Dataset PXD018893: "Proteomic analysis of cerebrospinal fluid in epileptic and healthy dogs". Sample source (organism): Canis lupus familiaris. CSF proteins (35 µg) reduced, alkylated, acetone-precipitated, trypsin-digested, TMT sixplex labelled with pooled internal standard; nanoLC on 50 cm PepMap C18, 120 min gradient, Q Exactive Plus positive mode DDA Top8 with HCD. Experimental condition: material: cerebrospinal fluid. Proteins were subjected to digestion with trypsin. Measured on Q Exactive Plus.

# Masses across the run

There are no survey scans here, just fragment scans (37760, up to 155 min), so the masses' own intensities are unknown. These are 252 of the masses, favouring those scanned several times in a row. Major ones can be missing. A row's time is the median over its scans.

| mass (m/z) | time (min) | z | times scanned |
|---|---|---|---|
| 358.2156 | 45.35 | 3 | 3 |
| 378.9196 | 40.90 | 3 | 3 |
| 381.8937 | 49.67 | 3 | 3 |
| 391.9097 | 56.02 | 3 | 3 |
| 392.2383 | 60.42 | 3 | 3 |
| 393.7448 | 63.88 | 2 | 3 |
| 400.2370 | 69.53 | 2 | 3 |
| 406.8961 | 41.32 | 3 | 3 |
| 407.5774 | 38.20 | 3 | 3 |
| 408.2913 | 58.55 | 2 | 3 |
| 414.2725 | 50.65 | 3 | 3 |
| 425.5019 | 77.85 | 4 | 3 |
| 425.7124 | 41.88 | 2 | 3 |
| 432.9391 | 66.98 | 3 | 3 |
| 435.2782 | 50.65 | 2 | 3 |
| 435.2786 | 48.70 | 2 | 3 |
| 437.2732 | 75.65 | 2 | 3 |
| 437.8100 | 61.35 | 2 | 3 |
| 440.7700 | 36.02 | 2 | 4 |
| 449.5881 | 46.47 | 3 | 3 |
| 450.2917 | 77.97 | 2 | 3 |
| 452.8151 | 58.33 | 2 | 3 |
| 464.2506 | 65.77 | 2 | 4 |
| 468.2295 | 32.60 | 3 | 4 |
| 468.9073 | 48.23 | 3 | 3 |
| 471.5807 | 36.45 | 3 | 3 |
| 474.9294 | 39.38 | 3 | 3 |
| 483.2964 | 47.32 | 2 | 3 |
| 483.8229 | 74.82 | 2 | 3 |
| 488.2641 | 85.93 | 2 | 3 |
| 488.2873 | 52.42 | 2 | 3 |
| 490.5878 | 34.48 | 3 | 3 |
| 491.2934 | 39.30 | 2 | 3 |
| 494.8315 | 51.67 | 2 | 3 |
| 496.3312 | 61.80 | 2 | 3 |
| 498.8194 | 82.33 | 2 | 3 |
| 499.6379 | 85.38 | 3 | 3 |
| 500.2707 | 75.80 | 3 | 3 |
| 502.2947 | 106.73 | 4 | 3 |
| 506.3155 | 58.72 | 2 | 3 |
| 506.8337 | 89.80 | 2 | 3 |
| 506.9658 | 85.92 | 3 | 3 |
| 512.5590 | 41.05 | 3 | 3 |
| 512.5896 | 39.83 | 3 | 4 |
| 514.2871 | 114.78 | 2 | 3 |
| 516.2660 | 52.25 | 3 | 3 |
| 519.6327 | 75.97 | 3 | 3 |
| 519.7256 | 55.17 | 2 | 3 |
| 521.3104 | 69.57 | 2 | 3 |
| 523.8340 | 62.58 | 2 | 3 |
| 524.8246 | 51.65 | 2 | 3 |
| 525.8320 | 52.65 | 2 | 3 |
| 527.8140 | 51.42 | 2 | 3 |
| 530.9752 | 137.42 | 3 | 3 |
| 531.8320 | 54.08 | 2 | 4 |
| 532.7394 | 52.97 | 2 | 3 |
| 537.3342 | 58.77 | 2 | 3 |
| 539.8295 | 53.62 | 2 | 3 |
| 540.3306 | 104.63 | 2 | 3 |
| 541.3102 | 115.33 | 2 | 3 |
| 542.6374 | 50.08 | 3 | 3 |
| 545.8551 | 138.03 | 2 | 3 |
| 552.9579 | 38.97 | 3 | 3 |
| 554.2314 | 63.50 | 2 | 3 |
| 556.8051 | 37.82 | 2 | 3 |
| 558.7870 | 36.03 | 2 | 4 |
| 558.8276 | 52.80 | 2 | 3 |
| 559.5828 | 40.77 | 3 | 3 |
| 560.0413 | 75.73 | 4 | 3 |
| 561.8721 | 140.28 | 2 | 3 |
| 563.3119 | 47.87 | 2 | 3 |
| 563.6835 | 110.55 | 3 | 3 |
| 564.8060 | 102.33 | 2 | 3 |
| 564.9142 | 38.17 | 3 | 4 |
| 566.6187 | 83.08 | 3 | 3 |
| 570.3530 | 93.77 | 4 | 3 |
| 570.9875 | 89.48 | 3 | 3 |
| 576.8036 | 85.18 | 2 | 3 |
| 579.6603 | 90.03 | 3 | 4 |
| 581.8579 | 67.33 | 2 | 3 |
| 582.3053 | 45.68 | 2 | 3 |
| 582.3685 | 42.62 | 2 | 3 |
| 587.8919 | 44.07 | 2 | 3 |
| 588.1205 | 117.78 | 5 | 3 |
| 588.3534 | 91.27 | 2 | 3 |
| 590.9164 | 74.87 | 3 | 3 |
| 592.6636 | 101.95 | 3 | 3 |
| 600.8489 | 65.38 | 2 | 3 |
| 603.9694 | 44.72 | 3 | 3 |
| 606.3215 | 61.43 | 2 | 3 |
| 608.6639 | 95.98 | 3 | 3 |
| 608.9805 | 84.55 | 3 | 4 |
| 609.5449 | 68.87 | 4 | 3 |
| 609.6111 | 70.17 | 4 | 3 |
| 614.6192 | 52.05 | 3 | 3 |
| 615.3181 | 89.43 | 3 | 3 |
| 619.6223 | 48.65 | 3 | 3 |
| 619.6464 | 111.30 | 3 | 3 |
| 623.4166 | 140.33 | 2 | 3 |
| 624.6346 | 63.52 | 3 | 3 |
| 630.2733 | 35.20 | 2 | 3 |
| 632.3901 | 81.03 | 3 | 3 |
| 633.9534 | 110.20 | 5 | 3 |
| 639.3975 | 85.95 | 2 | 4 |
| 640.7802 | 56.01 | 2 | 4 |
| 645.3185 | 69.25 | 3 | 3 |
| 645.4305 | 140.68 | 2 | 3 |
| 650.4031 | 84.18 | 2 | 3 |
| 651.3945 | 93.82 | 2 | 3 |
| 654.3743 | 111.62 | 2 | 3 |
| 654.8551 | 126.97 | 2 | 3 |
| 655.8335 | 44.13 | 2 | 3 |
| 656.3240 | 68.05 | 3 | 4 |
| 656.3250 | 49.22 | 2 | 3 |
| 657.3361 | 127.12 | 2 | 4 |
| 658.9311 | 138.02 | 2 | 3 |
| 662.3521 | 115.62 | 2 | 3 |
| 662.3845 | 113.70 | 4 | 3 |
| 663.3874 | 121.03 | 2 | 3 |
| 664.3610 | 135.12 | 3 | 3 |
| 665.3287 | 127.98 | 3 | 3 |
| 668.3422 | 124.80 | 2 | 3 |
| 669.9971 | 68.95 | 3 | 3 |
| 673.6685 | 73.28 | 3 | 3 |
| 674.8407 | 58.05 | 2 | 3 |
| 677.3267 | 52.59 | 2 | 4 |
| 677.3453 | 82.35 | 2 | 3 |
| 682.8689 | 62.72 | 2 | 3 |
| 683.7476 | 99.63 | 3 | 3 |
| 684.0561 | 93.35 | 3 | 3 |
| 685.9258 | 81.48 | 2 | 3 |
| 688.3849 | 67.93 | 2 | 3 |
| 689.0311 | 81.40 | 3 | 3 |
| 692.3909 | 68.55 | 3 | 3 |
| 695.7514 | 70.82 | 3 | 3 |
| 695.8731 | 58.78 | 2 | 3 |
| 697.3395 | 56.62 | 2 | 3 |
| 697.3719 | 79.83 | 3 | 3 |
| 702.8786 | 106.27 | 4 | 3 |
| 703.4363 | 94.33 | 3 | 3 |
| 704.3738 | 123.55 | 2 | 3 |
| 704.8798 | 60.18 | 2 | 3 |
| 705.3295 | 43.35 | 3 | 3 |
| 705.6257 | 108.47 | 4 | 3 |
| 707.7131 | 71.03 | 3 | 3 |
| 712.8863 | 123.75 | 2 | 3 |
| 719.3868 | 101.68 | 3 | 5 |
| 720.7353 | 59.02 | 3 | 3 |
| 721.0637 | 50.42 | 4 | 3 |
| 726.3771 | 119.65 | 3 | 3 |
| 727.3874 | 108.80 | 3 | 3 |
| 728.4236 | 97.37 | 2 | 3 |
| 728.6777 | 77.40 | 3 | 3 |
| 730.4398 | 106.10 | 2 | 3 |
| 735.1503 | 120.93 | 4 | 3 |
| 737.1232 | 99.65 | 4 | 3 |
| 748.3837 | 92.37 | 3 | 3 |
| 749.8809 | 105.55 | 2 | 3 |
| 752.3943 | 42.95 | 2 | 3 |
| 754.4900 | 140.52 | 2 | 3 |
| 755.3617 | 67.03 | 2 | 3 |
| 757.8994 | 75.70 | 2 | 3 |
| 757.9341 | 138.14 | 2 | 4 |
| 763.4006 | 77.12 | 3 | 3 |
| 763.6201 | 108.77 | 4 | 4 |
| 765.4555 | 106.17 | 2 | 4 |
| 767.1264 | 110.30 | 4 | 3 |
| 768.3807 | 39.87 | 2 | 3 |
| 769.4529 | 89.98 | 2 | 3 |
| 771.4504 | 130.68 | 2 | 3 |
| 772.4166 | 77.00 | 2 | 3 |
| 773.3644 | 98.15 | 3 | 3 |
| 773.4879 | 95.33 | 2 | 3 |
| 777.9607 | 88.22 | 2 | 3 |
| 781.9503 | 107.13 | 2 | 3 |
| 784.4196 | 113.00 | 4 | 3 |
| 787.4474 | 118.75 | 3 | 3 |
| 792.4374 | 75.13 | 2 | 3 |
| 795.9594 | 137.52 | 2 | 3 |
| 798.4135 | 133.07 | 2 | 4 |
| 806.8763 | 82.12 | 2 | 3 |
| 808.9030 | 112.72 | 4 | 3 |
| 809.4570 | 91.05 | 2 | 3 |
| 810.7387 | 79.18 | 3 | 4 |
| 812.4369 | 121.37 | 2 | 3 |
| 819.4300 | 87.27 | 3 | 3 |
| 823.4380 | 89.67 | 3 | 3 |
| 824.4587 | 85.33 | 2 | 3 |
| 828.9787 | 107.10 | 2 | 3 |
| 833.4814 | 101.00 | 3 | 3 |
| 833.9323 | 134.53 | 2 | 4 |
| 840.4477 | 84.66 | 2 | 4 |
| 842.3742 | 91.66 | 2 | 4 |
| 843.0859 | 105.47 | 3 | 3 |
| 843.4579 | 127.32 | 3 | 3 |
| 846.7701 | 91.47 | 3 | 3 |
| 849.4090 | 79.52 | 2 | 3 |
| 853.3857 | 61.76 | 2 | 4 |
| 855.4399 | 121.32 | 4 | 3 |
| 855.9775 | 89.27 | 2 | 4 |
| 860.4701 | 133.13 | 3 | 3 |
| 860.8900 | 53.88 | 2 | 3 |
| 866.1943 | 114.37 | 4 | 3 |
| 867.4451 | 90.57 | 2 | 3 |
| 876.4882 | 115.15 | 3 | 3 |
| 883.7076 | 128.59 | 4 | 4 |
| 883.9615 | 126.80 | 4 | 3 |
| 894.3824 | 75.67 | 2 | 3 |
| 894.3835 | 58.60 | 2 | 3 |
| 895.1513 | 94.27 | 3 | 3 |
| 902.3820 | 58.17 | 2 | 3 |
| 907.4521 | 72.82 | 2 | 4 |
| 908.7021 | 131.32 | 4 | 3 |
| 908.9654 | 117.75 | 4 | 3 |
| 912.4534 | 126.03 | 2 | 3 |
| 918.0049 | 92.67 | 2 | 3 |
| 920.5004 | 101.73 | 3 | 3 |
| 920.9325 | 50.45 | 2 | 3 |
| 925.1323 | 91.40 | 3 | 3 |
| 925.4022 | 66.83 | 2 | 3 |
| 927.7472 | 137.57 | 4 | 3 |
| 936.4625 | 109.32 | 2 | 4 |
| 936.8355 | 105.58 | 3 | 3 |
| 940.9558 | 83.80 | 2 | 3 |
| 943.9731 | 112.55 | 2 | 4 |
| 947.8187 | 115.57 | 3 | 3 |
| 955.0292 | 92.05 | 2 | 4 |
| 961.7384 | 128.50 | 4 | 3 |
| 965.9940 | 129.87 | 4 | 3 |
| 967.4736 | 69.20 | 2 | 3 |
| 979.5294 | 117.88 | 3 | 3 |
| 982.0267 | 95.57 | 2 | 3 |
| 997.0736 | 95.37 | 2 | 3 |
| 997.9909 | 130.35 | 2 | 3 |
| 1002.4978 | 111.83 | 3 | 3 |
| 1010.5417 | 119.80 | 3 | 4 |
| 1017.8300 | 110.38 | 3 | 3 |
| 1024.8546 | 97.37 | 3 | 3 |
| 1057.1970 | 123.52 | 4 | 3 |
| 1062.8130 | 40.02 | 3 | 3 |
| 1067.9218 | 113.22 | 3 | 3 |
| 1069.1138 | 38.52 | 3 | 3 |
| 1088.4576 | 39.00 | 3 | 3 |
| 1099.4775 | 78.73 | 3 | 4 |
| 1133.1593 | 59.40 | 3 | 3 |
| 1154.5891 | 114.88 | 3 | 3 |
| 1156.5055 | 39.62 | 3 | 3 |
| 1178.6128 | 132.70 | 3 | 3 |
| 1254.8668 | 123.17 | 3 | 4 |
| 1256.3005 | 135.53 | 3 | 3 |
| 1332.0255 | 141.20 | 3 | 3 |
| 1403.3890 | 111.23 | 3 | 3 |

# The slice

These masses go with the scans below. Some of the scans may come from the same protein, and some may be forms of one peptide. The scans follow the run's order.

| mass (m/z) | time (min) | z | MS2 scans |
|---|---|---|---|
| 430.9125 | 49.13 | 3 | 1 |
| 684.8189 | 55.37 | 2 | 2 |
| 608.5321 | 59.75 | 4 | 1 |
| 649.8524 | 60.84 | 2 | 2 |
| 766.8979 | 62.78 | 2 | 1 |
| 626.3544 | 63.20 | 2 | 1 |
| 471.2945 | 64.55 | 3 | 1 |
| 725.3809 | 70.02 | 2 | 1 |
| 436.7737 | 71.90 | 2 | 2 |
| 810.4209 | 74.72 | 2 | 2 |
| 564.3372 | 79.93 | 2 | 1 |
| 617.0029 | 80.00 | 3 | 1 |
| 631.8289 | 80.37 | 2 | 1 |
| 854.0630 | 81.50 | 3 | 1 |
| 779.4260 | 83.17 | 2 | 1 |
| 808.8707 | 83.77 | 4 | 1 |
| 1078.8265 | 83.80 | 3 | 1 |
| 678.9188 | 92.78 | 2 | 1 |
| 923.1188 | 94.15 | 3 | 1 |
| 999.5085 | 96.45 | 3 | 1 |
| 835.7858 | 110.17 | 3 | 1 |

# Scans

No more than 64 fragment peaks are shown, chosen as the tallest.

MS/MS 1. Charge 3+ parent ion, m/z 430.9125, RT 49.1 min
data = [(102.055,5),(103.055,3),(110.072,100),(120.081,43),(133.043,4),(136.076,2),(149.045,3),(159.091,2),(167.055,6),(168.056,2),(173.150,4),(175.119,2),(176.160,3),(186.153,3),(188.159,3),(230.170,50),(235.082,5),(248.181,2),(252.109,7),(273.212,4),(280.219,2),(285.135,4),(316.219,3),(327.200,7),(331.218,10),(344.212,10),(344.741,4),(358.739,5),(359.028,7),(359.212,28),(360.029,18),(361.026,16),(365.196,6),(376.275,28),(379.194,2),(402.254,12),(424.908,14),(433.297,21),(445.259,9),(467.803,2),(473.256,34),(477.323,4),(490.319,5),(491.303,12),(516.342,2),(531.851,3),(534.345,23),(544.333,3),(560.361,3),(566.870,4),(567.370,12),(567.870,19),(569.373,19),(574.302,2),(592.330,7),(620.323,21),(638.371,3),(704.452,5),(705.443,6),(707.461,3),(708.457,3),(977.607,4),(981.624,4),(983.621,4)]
Candidates: {"(tmt)-NEFHTGK(tmt)": 0.99}
From: Fibrinogen alpha chain (FGA, A0A8I3NBI4)
Assignments: 102.055 E immonium; 110.072 H immonium; 120.081 F immonium; 230.170 intact tag; 285.135 internal FH; 316.219 a1; 327.200 y4-18(2+); 344.212 b1; 376.275 y1; 379.194 b4(2+); 424.908 parent-18(3+); 433.297 y2; 445.259 a2; 473.256 b2; 534.345 y3; 592.330 a3; 620.323 b3

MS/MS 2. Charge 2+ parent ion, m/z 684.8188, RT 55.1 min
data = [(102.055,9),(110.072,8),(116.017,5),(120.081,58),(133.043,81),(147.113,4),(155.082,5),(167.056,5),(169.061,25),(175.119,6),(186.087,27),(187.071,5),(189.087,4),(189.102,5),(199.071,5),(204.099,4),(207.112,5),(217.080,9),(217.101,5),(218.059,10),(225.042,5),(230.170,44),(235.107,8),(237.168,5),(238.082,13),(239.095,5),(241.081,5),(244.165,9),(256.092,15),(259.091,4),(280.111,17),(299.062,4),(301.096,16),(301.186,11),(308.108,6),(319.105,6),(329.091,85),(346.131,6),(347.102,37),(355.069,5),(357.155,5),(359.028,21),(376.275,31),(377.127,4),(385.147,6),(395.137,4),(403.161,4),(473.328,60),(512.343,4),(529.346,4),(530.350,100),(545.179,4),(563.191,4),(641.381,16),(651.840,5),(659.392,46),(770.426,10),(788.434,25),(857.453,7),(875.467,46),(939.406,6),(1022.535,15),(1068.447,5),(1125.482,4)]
Candidates: {"EGC(cam)FSEEGPK(tmt)": 0.99}
From: Albumin (ALB, P49822)
Assignments: 102.055 a1; 120.081 F immonium; 133.043 C(cam) immonium; 155.082 internal GP; 169.061 b2-18; 187.071 b2; 189.087 internal SE-28; 199.071 internal SE-18; 207.112 internal FS-28; 217.080 internal SE; 218.059 internal GC(cam); 230.170 intact tag; 235.107 internal FS; 241.081 internal EE-18; 259.091 internal EE; 280.111 internal C(cam)F-28; 308.108 internal C(cam)F; 319.105 a3; 329.091 b3-18; 347.102 b3; 376.275 y1; 377.127 internal C(cam)FS-18; 395.137 internal C(cam)FS; 473.328 y2; 530.350 y3; 563.191 b5-18; 641.381 y4-18; 659.392 y4; 770.426 y5-18; 788.434 y5; 857.453 y6-18; 875.467 y6; 1022.535 y7

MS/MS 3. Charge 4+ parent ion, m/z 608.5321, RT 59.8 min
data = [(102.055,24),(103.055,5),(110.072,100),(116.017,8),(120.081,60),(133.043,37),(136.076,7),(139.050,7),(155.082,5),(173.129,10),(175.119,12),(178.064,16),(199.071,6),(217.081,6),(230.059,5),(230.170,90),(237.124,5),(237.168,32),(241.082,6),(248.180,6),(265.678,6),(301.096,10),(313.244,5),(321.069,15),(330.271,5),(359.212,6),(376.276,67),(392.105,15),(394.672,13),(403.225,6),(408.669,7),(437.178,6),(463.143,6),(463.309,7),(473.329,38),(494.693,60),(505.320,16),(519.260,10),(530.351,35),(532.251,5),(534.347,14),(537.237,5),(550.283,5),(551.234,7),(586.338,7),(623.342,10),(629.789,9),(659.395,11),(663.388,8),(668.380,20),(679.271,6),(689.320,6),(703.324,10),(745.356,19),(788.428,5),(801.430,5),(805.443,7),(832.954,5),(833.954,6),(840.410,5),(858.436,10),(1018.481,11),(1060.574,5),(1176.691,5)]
Against scan 2, the neutral mass is about 1062.48 Da heavier. The peaks in common include scan 2's y1, y2, y3, y4 and y5.
Candidates: {"C(cam)C(cam)AAENK(tmt)EGC(cam)FSEEGPK(tmt)": 0.99}
From: Albumin (ALB, P49822)
Assignments: 102.055 E immonium; 120.081 F immonium; 133.043 a1; 230.170 intact tag; 237.168 y2(2+); 265.678 y3(2+); 321.069 b2; 376.276 y1; 392.105 b3; 463.143 b4; 473.329 y2; 530.351 y3; 532.251 b7(2+); 659.395 y4; 788.428 y5; 858.436 y6-17

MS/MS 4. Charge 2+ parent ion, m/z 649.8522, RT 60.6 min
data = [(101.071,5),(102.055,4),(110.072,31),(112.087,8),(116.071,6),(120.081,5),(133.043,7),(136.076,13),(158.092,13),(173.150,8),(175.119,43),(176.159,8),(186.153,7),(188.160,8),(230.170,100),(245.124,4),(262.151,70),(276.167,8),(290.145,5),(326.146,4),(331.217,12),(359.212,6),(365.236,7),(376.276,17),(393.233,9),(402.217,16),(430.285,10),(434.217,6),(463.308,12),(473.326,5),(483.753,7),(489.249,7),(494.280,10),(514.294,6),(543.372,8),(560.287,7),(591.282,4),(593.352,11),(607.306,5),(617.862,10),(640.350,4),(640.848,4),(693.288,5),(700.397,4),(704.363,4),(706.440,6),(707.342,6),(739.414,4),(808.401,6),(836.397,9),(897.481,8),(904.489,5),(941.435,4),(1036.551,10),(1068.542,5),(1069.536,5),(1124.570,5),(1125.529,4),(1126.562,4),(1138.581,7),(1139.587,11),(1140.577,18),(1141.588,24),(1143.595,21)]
Candidates: {"(tmt)-GDSAFESK(tmt)": 0.90}
From: Fibrinogen alpha chain (FGA, A0A8I3NBI4)
Assignments: 102.055 E immonium; 120.081 F immonium; 230.170 intact tag; 376.276 y1; 402.217 b2; 463.308 y2; 489.249 b3; 560.287 b4; 640.848 parent-18(2+); 707.342 b5; 739.414 y4; 808.401 a6; 836.397 b6; 897.481 y6

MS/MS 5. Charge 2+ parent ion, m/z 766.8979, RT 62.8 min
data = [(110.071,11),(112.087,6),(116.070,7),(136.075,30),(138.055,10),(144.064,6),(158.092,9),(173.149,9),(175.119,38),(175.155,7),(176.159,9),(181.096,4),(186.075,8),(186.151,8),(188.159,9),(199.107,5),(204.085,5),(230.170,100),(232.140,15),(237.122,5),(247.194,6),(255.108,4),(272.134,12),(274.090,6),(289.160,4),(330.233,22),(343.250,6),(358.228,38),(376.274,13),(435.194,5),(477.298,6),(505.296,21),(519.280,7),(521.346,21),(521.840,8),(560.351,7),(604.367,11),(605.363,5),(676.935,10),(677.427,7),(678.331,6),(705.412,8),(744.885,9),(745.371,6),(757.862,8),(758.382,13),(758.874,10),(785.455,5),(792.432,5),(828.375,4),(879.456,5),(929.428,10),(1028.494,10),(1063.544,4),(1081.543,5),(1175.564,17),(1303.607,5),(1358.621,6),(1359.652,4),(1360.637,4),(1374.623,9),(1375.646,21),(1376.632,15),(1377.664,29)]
Candidates: {"(tmt)-QFVTSSTTYNR": 0.99}
From: Fibrinogen alpha chain (FGA, A0A8I3NBI4)
Assignments: 112.087 R-17 immonium; 136.075 Y immonium; 158.092 y1-17; 175.119 y1; 230.170 intact tag; 272.134 y2-17; 289.160 y2; 330.233 a1; 358.228 b1; 435.194 y3-17; 477.298 a2; 505.296 b2; 604.367 b3; 705.412 b4; 758.382 parent-17(2+); 792.432 b5; 828.375 y7; 929.428 y8; 1028.494 y9; 1063.544 b8-18; 1175.564 y10

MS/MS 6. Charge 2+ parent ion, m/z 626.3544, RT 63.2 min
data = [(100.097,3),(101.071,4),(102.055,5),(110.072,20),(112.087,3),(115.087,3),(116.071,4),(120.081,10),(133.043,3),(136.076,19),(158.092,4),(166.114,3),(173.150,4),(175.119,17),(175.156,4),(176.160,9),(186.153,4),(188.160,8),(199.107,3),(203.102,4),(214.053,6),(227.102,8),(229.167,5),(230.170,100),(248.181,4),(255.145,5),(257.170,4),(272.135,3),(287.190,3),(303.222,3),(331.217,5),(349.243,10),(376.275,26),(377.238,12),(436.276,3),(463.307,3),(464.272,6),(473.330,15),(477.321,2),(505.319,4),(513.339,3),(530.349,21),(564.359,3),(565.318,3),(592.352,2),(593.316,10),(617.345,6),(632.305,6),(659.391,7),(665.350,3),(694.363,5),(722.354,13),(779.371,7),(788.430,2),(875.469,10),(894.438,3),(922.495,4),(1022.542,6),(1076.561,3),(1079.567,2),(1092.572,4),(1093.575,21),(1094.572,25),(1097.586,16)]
Against scan 2, this peptide measures about 116.93 Da lighter. The peaks in common include scan 2's y1, y2, y3, y4, y5 and y6.
Candidates: {"(tmt)-FSEEGPK(tmt)": 0.99}
From: Albumin (ALB, P49822)
Assignments: 102.055 E immonium; 120.081 F immonium; 230.170 intact tag; 349.243 a1; 376.275 y1; 377.238 b1; 436.276 a2; 464.272 b2; 473.330 y2; 530.349 y3; 565.318 a3; 593.316 b3; 617.345 parent-18(2+); 659.391 y4; 694.363 a4; 722.354 b4; 779.371 b5; 788.430 y5; 875.469 y6

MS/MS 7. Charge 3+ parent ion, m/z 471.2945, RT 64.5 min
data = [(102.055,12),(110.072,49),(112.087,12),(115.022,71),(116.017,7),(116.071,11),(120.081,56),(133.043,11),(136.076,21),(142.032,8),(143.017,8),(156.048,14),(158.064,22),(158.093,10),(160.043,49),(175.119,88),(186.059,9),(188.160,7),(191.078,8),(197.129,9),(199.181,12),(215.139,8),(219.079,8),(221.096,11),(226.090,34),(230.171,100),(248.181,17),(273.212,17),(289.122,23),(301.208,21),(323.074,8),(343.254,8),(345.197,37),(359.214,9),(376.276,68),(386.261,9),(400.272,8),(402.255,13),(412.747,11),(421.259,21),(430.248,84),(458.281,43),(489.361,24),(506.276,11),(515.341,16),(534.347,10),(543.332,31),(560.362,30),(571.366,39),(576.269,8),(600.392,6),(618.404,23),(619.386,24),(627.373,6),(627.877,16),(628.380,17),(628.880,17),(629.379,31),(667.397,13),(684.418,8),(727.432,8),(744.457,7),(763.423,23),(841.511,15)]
Candidates: {"(tmt)-DLLPPK(tmt)DR": 0.98}
From: Fibrinogen alpha chain (FGA, A0A8I3NBI4)
Assignments: 112.087 R-17 immonium; 158.093 y1-17; 175.119 y1; 230.171 intact tag; 345.197 b1; 412.747 y5-17(2+); 421.259 y5(2+); 458.281 b2; 534.347 y7(2+); 571.366 b3; 619.386 b7(2+); 667.397 internal PPK(tmt)D; 727.432 y4-17; 744.457 y4; 841.511 y5

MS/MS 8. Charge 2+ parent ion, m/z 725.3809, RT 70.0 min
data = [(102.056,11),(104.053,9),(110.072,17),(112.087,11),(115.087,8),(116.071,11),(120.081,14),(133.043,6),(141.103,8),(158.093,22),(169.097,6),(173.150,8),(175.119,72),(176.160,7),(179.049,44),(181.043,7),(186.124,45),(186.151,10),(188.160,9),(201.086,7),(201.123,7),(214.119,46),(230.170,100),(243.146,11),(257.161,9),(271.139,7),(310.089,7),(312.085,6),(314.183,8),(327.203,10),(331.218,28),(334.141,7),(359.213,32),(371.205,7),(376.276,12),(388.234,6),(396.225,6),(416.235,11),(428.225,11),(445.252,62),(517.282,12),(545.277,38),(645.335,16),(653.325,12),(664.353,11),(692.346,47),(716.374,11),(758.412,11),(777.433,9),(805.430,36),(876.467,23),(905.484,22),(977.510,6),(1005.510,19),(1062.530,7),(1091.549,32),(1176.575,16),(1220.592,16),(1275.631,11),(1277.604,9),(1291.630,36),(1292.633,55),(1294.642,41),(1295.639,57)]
Candidates: {"(tmt)-EGEFIAEGGGVR": 0.99}
From: Fibrinogen alpha chain (FGA, A0A8I3NBI4)
Assignments: 102.056 E immonium; 112.087 R-17 immonium; 120.081 F immonium; 158.093 y1-17; 175.119 y1; 201.086 internal AE; 214.119 internal GGV; 230.170 intact tag; 257.161 y2-17; 271.139 internal GGGV; 314.183 y3-17; 331.218 a1; 334.141 internal GEF; 359.213 b1; 371.205 y4-17; 388.234 y4; 416.235 b2; 428.225 y5-17; 445.252 y5; 517.282 a3; 545.277 b3; 645.335 y7; 664.353 a4; 692.346 b4; 716.374 parent-18(2+); 758.412 y8; 777.433 a5; 805.430 b5; 876.467 b6; 905.484 y9; 977.510 a7; 1005.510 b7; 1062.530 b8; 1091.549 y11; 1176.575 b10

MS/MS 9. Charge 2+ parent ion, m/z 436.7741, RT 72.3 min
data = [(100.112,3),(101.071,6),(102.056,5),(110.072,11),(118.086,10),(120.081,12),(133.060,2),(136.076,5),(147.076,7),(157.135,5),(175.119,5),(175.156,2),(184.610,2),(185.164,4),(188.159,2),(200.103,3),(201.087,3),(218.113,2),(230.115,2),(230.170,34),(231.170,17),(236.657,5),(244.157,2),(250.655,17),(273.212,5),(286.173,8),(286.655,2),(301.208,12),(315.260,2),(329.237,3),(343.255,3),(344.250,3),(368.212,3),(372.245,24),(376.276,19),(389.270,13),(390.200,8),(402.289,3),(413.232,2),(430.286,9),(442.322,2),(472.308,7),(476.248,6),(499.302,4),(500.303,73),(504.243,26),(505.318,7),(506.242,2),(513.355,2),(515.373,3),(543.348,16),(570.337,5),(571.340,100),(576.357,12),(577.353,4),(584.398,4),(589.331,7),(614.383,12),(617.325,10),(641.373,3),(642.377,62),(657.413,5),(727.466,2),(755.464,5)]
Candidates: {"(tmt)-AAQAALV": 0.98}
From: Albumin (ALB, P49822)
Assignments: 101.071 Q immonium; 118.086 y1; 200.103 internal AQ; 230.170 intact tag; 231.170 y2; 273.212 a1; 301.208 b1; 344.250 a2; 372.245 b2; 472.308 a3; 500.303 b3; 543.348 a4; 571.340 b4; 614.383 a5; 642.377 b5; 727.466 a6; 755.464 b6

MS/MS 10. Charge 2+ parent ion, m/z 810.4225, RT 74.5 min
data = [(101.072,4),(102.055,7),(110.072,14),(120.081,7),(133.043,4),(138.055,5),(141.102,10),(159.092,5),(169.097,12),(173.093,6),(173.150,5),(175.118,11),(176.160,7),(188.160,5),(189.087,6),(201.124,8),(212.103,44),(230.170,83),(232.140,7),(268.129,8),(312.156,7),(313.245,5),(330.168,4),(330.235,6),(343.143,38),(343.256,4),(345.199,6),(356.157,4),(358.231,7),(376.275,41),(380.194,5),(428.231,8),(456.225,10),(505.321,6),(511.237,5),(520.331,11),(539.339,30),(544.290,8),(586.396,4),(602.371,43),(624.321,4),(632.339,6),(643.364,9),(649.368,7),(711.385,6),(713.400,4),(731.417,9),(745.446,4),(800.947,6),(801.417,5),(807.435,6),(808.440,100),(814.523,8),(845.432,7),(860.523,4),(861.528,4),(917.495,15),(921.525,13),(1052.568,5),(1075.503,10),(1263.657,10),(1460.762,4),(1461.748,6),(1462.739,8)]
Candidates: {"TSPAPNMLPGDYK(tmt)": 0.99}
From: Fibrinogen alpha chain (FGA, A0A8I3NBI4)
Assignments: 189.087 b2; 230.170 intact tag; 268.129 b3-18; 343.143 internal PNM; 376.275 y1; 380.194 internal PAPN; 456.225 internal PNML; 511.237 internal PAPNM; 539.339 y2; 624.321 internal PAPNML; 632.339 y9(2+); 711.385 y4; 801.417 parent-18(2+); 808.440 y5; 921.525 y6; 1052.568 y7; 1263.657 y9

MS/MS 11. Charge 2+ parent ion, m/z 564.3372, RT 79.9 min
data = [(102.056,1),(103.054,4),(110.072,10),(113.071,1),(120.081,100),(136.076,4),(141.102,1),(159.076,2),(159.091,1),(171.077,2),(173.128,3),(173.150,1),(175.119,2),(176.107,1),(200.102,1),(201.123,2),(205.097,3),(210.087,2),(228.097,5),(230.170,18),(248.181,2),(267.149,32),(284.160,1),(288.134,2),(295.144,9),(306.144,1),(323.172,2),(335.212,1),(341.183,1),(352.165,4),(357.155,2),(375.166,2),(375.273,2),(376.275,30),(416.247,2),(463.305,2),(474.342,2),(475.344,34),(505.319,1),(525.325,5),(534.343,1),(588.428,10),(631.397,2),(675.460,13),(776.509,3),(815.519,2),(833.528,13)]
Candidates: {"FFGTSIVK(tmt)": 0.99}
From: Fibrinogen alpha chain (FGA, A0A8I3NBI4)
Assignments: 120.081 F immonium; 159.076 internal GT; 173.128 internal SI-28; 201.123 internal SI; 205.097 internal FG; 230.170 intact tag; 267.149 a2; 288.134 internal FGT-18; 295.144 b2; 306.144 internal FGT; 352.165 b3; 376.275 y1; 475.344 y2; 588.428 y3; 675.460 y4; 776.509 y5; 815.519 y6-18; 833.528 y6

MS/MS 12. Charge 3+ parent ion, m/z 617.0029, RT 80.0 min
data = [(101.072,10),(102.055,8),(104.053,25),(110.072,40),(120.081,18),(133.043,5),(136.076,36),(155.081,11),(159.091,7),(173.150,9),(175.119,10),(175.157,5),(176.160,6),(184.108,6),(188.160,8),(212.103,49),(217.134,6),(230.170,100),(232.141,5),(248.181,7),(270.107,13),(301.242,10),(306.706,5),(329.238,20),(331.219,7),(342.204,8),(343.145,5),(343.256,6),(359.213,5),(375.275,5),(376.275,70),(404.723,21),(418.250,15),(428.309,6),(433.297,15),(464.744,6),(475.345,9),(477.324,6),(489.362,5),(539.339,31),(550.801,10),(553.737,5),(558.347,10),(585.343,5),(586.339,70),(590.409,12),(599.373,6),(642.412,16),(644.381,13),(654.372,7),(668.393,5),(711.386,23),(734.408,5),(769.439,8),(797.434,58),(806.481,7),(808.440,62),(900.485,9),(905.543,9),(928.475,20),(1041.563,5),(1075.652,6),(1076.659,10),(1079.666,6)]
Relative to scan 10, this peptide measures about 229.16 Da heavier. The peaks in common include that scan's y1, y2, y4 and y5. Shifted by that mass: scan 10's b2 to 418.250.
Candidates: {"(tmt)-TSPAPNMLPGDYK(tmt)": 0.99}
From: Fibrinogen alpha chain (FGA, A0A8I3NBI4)
Assignments: 104.053 M immonium; 136.076 Y immonium; 155.081 internal PG; 184.108 internal PN-28; 212.103 internal PN; 230.170 intact tag; 270.107 internal PGD; 331.219 b1; 343.145 internal PNM; 376.275 y1; 404.723 y5(2+); 418.250 b2; 539.339 y2; 558.347 a4; 586.339 b4; 654.372 y3; 711.386 y4; 769.439 a6; 797.434 b6; 808.440 y5; 900.485 a7; 928.475 b7; 1041.563 b8

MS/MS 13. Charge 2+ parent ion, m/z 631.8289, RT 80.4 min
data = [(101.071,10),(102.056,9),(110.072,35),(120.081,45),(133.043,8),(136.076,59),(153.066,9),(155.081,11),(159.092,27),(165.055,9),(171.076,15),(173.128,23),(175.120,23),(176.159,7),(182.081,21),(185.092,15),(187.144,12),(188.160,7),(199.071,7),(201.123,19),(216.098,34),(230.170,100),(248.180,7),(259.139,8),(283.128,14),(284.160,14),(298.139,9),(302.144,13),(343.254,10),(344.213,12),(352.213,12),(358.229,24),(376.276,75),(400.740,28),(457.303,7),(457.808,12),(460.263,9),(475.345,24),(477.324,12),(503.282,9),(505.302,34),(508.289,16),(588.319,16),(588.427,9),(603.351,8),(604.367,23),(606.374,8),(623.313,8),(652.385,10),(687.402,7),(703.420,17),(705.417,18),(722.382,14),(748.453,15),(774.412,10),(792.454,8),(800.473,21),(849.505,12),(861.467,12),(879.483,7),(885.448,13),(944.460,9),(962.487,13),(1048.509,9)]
Against scan 5, this peptide measures about 270.14 Da lighter. Shared peaks include scan 5's b1, b2, b3 and b4.
Candidates: {"(tmt)-QFVTSSTTY": 0.99}
From: Fibrinogen alpha chain (FGA, A0A8I3NBI4)
Assignments: 101.071 Q immonium; 120.081 F immonium; 136.076 Y immonium; 182.081 y1; 230.170 intact tag; 283.128 y2; 358.229 b1; 505.302 b2; 604.367 b3; 623.313 parent-17(2+); 687.402 b4-18; 705.417 b4; 792.454 b5; 861.467 b6-18; 879.483 b6

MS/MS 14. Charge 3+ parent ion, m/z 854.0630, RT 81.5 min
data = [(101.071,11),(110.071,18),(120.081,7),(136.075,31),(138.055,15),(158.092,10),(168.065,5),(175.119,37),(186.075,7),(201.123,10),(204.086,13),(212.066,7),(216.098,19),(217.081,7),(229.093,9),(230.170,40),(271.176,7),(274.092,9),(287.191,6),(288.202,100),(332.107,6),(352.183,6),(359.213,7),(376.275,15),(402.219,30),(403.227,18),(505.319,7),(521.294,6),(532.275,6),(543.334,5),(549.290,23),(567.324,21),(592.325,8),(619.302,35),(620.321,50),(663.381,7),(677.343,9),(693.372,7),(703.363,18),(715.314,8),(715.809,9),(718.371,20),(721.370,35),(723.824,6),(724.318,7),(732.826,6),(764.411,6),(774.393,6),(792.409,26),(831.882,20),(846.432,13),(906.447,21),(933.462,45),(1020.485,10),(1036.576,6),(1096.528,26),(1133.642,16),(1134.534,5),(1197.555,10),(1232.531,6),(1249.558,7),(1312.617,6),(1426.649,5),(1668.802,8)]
Candidates: {"(tmt)-GDFATANNNDNTYSQVSEDLR": 0.99}
From: Fibrinogen alpha chain (FGA, A0A8I3NBI4)
Assignments: 101.071 Q immonium; 120.081 F immonium; 136.075 Y immonium; 158.092 y1-17; 175.119 y1; 216.098 internal NT; 217.081 internal SE; 229.093 internal NN; 230.170 intact tag; 271.176 y2-17; 287.191 b1; 288.202 y2; 332.107 internal SED; 402.219 b2; 403.227 y3; 521.294 a3; 532.275 y4; 549.290 b3; 592.325 a4; 619.302 y5; 620.321 b4; 693.372 a5; 703.363 b5-18; 718.371 y6; 721.370 b5; 764.411 a6; 774.393 b6-18; 792.409 b6; 846.432 y7; 906.447 b7; 933.462 y8; 1020.485 b8; 1096.528 y9; 1134.534 b9; 1197.555 y10; 1232.531 b10-17; 1249.558 b10; 1426.649 y12

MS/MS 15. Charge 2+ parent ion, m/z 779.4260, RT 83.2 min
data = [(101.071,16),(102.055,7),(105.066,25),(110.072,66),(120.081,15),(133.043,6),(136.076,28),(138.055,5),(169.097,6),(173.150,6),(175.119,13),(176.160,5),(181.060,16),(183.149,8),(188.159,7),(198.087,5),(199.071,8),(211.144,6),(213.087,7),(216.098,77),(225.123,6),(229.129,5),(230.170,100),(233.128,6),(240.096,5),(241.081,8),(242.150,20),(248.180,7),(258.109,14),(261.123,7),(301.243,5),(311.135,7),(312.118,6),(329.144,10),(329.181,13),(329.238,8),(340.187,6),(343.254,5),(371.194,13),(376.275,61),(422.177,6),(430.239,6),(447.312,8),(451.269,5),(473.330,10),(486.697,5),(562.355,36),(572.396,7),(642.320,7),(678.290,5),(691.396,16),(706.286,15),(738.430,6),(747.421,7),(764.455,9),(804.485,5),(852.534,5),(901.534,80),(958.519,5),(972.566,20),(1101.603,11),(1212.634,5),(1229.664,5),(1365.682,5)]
Candidates: {"SQLQEAPLEWK(tmt)": 0.99}
From: Fibrinogen alpha chain (FGA, A0A8I3NBI4)
Assignments: 101.071 Q immonium; 102.055 E immonium; 198.087 b2-18; 199.071 b2-17; 216.098 b2; 230.170 intact tag; 311.135 internal QEA-18; 329.144 internal QEA; 329.181 b3; 340.187 internal PLE; 371.194 internal LQE; 376.275 y1; 451.269 y5(2+); 562.355 y2; 691.396 y3; 804.485 y4; 901.534 y5; 972.566 y6; 1101.603 y7; 1212.634 y8-17; 1229.664 y8

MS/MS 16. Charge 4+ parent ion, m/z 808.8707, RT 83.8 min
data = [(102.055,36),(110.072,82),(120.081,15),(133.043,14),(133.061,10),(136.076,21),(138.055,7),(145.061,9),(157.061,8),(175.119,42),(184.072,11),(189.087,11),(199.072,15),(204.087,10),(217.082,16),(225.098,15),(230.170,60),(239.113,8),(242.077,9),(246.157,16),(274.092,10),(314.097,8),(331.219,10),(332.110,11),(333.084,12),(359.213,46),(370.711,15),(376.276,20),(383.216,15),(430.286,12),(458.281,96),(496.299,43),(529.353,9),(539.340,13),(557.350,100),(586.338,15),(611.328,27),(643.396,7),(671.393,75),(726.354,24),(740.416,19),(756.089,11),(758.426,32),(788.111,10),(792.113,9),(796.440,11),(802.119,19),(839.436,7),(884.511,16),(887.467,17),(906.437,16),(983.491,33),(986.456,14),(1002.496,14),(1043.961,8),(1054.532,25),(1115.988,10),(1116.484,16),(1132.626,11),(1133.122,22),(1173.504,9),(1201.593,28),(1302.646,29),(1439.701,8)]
Candidates: {"(tmt)-EVVNSEDGSDC(cam)GDLSHTFAGSLDDLHAR": 0.99}
From: Fibrinogen alpha chain (FGA, A0A8I3NBI4)
Assignments: 102.055 E immonium; 110.072 H immonium; 120.081 F immonium; 133.043 C(cam) immonium; 145.061 internal GS; 175.119 y1; 189.087 internal SE-28; 199.072 internal SE-18; 217.082 internal SE; 225.098 internal SH; 230.170 intact tag; 239.113 internal HT; 246.157 y2; 314.097 internal SED-18; 331.219 a1; 332.110 internal SED; 333.084 internal DC(cam)G; 359.213 b1; 383.216 y3; 430.286 a2; 458.281 b2; 496.299 y4; 529.353 a3; 539.340 b3-18; 557.350 b3; 611.328 y5; 643.396 a4; 671.393 b4; 726.354 y6; 740.416 b5-18; 758.426 b5; 839.436 y7; 887.467 b6; 906.437 y17(2+); 983.491 y9; 986.456 y18(2+); 1002.496 b7; 1043.961 y19(2+); 1054.532 y10; 1115.988 y21(2+); 1116.484 b19-18(2+); 1173.504 y22(2+); 1201.593 y11; 1302.646 y12; 1439.701 y13

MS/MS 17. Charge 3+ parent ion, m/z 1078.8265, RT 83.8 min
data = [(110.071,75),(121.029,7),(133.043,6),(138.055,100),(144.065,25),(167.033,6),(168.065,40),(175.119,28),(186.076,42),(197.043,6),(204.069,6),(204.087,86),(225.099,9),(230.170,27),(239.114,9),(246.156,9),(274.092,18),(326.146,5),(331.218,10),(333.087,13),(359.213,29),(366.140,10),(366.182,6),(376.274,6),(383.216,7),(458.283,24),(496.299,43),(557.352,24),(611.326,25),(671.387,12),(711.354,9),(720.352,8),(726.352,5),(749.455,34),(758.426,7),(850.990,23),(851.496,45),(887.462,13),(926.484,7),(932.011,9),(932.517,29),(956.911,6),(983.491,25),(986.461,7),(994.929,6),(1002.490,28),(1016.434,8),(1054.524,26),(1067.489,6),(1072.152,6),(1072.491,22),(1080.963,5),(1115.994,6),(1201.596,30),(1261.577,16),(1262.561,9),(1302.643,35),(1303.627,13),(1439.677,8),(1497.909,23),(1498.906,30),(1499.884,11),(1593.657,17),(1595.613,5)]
Candidates: {"(tmt)-EVVNSEDGSDC(cam)GDLSHTFAGSLDDLHAR as its M+2 isotope": 0.99}
From: Fibrinogen alpha chain (FGA, A0A8I3NBI4)
Assignments: 110.071 H immonium; 133.043 C(cam) immonium; 175.119 y1; 225.099 internal SH; 230.170 intact tag; 239.114 internal HT; 246.156 y2; 326.146 internal SHT; 331.218 a1; 333.087 internal DC(cam)G; 359.213 b1; 383.216 y3; 458.283 b2; 496.299 y4; 557.352 b3; 611.326 y5; 671.387 b4; 711.354 y13-18(2+); 720.352 y13(2+); 726.352 y6; 758.426 b5; 887.462 b6; 956.911 b16-18(2+); 983.491 y9; 986.461 y18(2+); 1002.490 b7; 1016.434 b17(2+); 1054.524 y10; 1072.152 parent-18(3+); 1072.491 parent-17(3+); 1080.963 b18-18(2+); 1115.994 y21(2+); 1201.596 y11; 1261.577 b10; 1302.643 y12; 1593.657 b13

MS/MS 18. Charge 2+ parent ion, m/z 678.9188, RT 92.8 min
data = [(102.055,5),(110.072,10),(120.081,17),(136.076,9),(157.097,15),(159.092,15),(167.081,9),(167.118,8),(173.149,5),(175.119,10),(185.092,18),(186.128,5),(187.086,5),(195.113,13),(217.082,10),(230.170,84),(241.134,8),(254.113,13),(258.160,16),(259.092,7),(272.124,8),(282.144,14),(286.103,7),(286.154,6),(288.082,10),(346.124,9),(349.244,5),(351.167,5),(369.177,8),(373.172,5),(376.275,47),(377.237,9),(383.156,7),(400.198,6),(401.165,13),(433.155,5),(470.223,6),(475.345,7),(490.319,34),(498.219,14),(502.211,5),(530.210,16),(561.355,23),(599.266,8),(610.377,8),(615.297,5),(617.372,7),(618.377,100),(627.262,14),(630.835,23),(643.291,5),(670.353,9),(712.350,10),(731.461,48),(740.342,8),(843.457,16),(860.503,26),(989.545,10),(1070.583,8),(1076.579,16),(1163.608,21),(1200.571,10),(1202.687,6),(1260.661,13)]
Candidates: {"(tmt)-FFGTSIVK(tmt)": 0.90}
From: Fibrinogen alpha chain (FGA, A0A8I3NBI4)
Assignments: 120.081 F immonium; 230.170 intact tag; 349.244 a1; 376.275 y1; 377.237 b1; 475.345 y2

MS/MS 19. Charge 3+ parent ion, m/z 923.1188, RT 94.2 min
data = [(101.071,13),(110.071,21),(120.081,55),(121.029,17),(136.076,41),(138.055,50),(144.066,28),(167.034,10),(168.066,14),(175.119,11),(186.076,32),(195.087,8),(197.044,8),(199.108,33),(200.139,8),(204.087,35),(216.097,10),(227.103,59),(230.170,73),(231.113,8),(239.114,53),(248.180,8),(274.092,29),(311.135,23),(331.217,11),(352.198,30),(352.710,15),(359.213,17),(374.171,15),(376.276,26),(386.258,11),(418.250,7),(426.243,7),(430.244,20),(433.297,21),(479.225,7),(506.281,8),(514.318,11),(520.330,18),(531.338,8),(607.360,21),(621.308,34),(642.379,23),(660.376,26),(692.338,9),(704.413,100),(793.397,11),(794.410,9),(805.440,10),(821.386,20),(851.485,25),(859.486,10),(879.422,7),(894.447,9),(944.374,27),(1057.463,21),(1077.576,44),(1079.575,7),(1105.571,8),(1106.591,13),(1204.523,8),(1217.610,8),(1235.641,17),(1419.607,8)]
Candidates: {"THIMGSDSDIFTNIGTPEFPSSGK(tmt)": 0.99}
From: Fibrinogen alpha chain (FGA, A0A8I3NBI4)
Assignments: 110.071 H immonium; 120.081 F immonium; 230.170 intact tag; 239.114 b2; 352.198 b3; 352.710 y5(2+); 374.171 internal PEF; 376.276 y1; 426.243 y6(2+); 433.297 y2; 520.330 y3; 607.360 y4; 704.413 y5; 851.485 y6; 944.374 b9; 1057.463 b10; 1077.576 y8; 1204.523 b11; 1235.641 y10; 1419.607 b13

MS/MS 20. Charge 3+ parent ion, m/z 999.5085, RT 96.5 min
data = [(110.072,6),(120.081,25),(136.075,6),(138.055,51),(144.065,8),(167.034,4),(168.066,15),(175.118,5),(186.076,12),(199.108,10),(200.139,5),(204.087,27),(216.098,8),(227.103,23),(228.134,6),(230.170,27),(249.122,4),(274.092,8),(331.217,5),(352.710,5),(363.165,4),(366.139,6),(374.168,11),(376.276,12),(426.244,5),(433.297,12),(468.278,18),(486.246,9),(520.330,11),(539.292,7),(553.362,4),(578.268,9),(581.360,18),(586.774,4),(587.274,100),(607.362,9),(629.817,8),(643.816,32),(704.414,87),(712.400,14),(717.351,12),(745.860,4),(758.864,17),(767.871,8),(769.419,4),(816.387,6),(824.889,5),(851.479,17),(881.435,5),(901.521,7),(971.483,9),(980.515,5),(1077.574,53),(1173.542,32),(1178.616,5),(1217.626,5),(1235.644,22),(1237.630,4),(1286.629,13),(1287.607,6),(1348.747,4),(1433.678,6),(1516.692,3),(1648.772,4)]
Relative to scan 19, this peptide measures about 229.17 Da heavier. The peaks in common include scan 19's y3, y4, y5, y5(2+), y6, y6(2+), y8 and y10. Moved by the same mass: that scan's b2 to 468.278, b3 to 581.360, b9 to 1173.542, b10 to 1286.629, b11 to 1433.678.
Candidates: {"(tmt)-THIMGSDSDIFTNIGTPEFPSSGK(tmt)": 0.99}
From: Fibrinogen alpha chain (FGA, A0A8I3NBI4)
Assignments: 110.072 H immonium; 120.081 F immonium; 199.108 internal TP; 200.139 internal NI-28; 216.098 internal TN; 227.103 internal PE; 228.134 internal NI; 230.170 intact tag; 249.122 internal FT; 331.217 b1; 352.710 y5(2+); 363.165 internal FTN; 374.168 internal PEF; 376.276 y1; 426.244 y6(2+); 433.297 y2; 468.278 b2; 486.246 b7(2+); 520.330 y3; 539.292 y8(2+); 553.362 a3; 578.268 b9-18(2+); 581.360 b3; 587.274 b9(2+); 607.362 y4; 643.816 b10(2+); 704.414 y5; 712.400 b4; 717.351 b11(2+); 758.864 b12-18(2+); 767.871 b12(2+); 769.419 b5; 816.387 b13-17(2+); 824.889 b13(2+); 851.479 y6; 881.435 b14(2+); 971.483 b7; 980.515 y7; 1077.574 y8; 1173.542 b9; 1178.616 y9; 1217.626 y10-18; 1235.644 y10; 1286.629 b10; 1348.747 y11; 1433.678 b11; 1648.772 b13

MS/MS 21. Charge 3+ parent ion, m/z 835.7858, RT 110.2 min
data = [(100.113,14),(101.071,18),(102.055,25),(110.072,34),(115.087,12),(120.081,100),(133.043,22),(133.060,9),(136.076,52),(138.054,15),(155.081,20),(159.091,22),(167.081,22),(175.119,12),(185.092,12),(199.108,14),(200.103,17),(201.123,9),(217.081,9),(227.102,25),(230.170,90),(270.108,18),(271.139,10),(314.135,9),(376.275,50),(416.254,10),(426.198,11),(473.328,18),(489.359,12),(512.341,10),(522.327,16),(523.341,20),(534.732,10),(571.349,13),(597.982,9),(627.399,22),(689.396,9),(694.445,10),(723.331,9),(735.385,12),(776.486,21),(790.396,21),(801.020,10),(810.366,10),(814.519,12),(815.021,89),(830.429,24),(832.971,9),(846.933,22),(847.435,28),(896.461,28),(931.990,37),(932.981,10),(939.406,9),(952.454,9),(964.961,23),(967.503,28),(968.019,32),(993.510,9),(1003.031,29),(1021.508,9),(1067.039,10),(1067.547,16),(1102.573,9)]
Candidates: {"(tmt)-EGC(cam)FSEEGPK(tmt)LVAAAQAALV": 0.99}
From: Albumin (ALB, P49822)
Assignments: 101.071 Q immonium; 102.055 E immonium; 120.081 F immonium; 133.043 C(cam) immonium; 230.170 intact tag; 271.139 internal AAQ; 512.341 internal GPK(tmt); 723.331 b4; 790.396 b10(2+); 810.366 b5; 846.933 b11(2+); 847.435 b11(2+)+i; 896.461 b12(2+); 931.990 b13(2+); 939.406 b6; 967.503 b14(2+); 1003.031 b15(2+); 1067.039 b16(2+); 1067.547 b16(2+)+i; 1102.573 b17(2+)

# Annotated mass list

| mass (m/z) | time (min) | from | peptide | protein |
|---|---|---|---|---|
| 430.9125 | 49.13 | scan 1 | (tmt)-NEFHTGK(tmt) | FGA |
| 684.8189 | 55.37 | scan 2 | EGC(cam)FSEEGPK(tmt) | ALB |
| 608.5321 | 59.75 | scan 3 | C(cam)C(cam)AAENK(tmt)EGC(cam)FSEEGPK(tmt) | ALB |
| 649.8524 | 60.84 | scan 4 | (tmt)-GDSAFESK(tmt) | FGA |
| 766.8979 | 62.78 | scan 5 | (tmt)-QFVTSSTTYNR | FGA |
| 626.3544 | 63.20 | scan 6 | (tmt)-FSEEGPK(tmt) | ALB |
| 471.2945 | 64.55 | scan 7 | (tmt)-DLLPPK(tmt)DR | FGA |
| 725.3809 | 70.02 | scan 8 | (tmt)-EGEFIAEGGGVR | FGA |
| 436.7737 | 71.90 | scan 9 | (tmt)-AAQAALV | ALB |
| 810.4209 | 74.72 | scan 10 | TSPAPNMLPGDYK(tmt) | FGA |
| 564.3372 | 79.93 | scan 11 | FFGTSIVK(tmt) | FGA |
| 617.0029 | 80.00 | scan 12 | (tmt)-TSPAPNMLPGDYK(tmt) | FGA |
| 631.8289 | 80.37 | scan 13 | (tmt)-QFVTSSTTY | FGA |
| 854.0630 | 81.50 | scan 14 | (tmt)-GDFATANNNDNTYSQVSEDLR | FGA |
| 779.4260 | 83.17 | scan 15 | SQLQEAPLEWK(tmt) | FGA |
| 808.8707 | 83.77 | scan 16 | (tmt)-EVVNSEDGSDC(cam)GDLSHTFAGSLDDLHAR | FGA |
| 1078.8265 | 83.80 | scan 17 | (tmt)-EVVNSEDGSDC(cam)GDLSHTFAGSLDDLHAR as its M+2 isotope | FGA |
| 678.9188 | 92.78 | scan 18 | (tmt)-FFGTSIVK(tmt) | FGA |
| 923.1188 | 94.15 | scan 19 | THIMGSDSDIFTNIGTPEFPSSGK(tmt) | FGA |
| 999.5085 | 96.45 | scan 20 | (tmt)-THIMGSDSDIFTNIGTPEFPSSGK(tmt) | FGA |
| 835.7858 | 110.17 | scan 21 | (tmt)-EGC(cam)FSEEGPK(tmt)LVAAAQAALV | ALB |

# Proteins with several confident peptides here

- Scans 1, 4, 5, 7, 8, 10, 11, 12, 13, 14, 15, 16, 17, 18, 19 and 20: 12 peptides of Fibrinogen alpha chain (FGA, A0A8I3NBI4). These scans cover residues 24-35, 115-135, 211-218, 226-249, 476-482, 531-558, 565-572, 589-612 and 619-637 of its 907 residues.
- Scans 2, 3, 6, 9 and 21: 5 peptides of Albumin (ALB, P49822). These scans cover residues 582-608 of its 608 residues.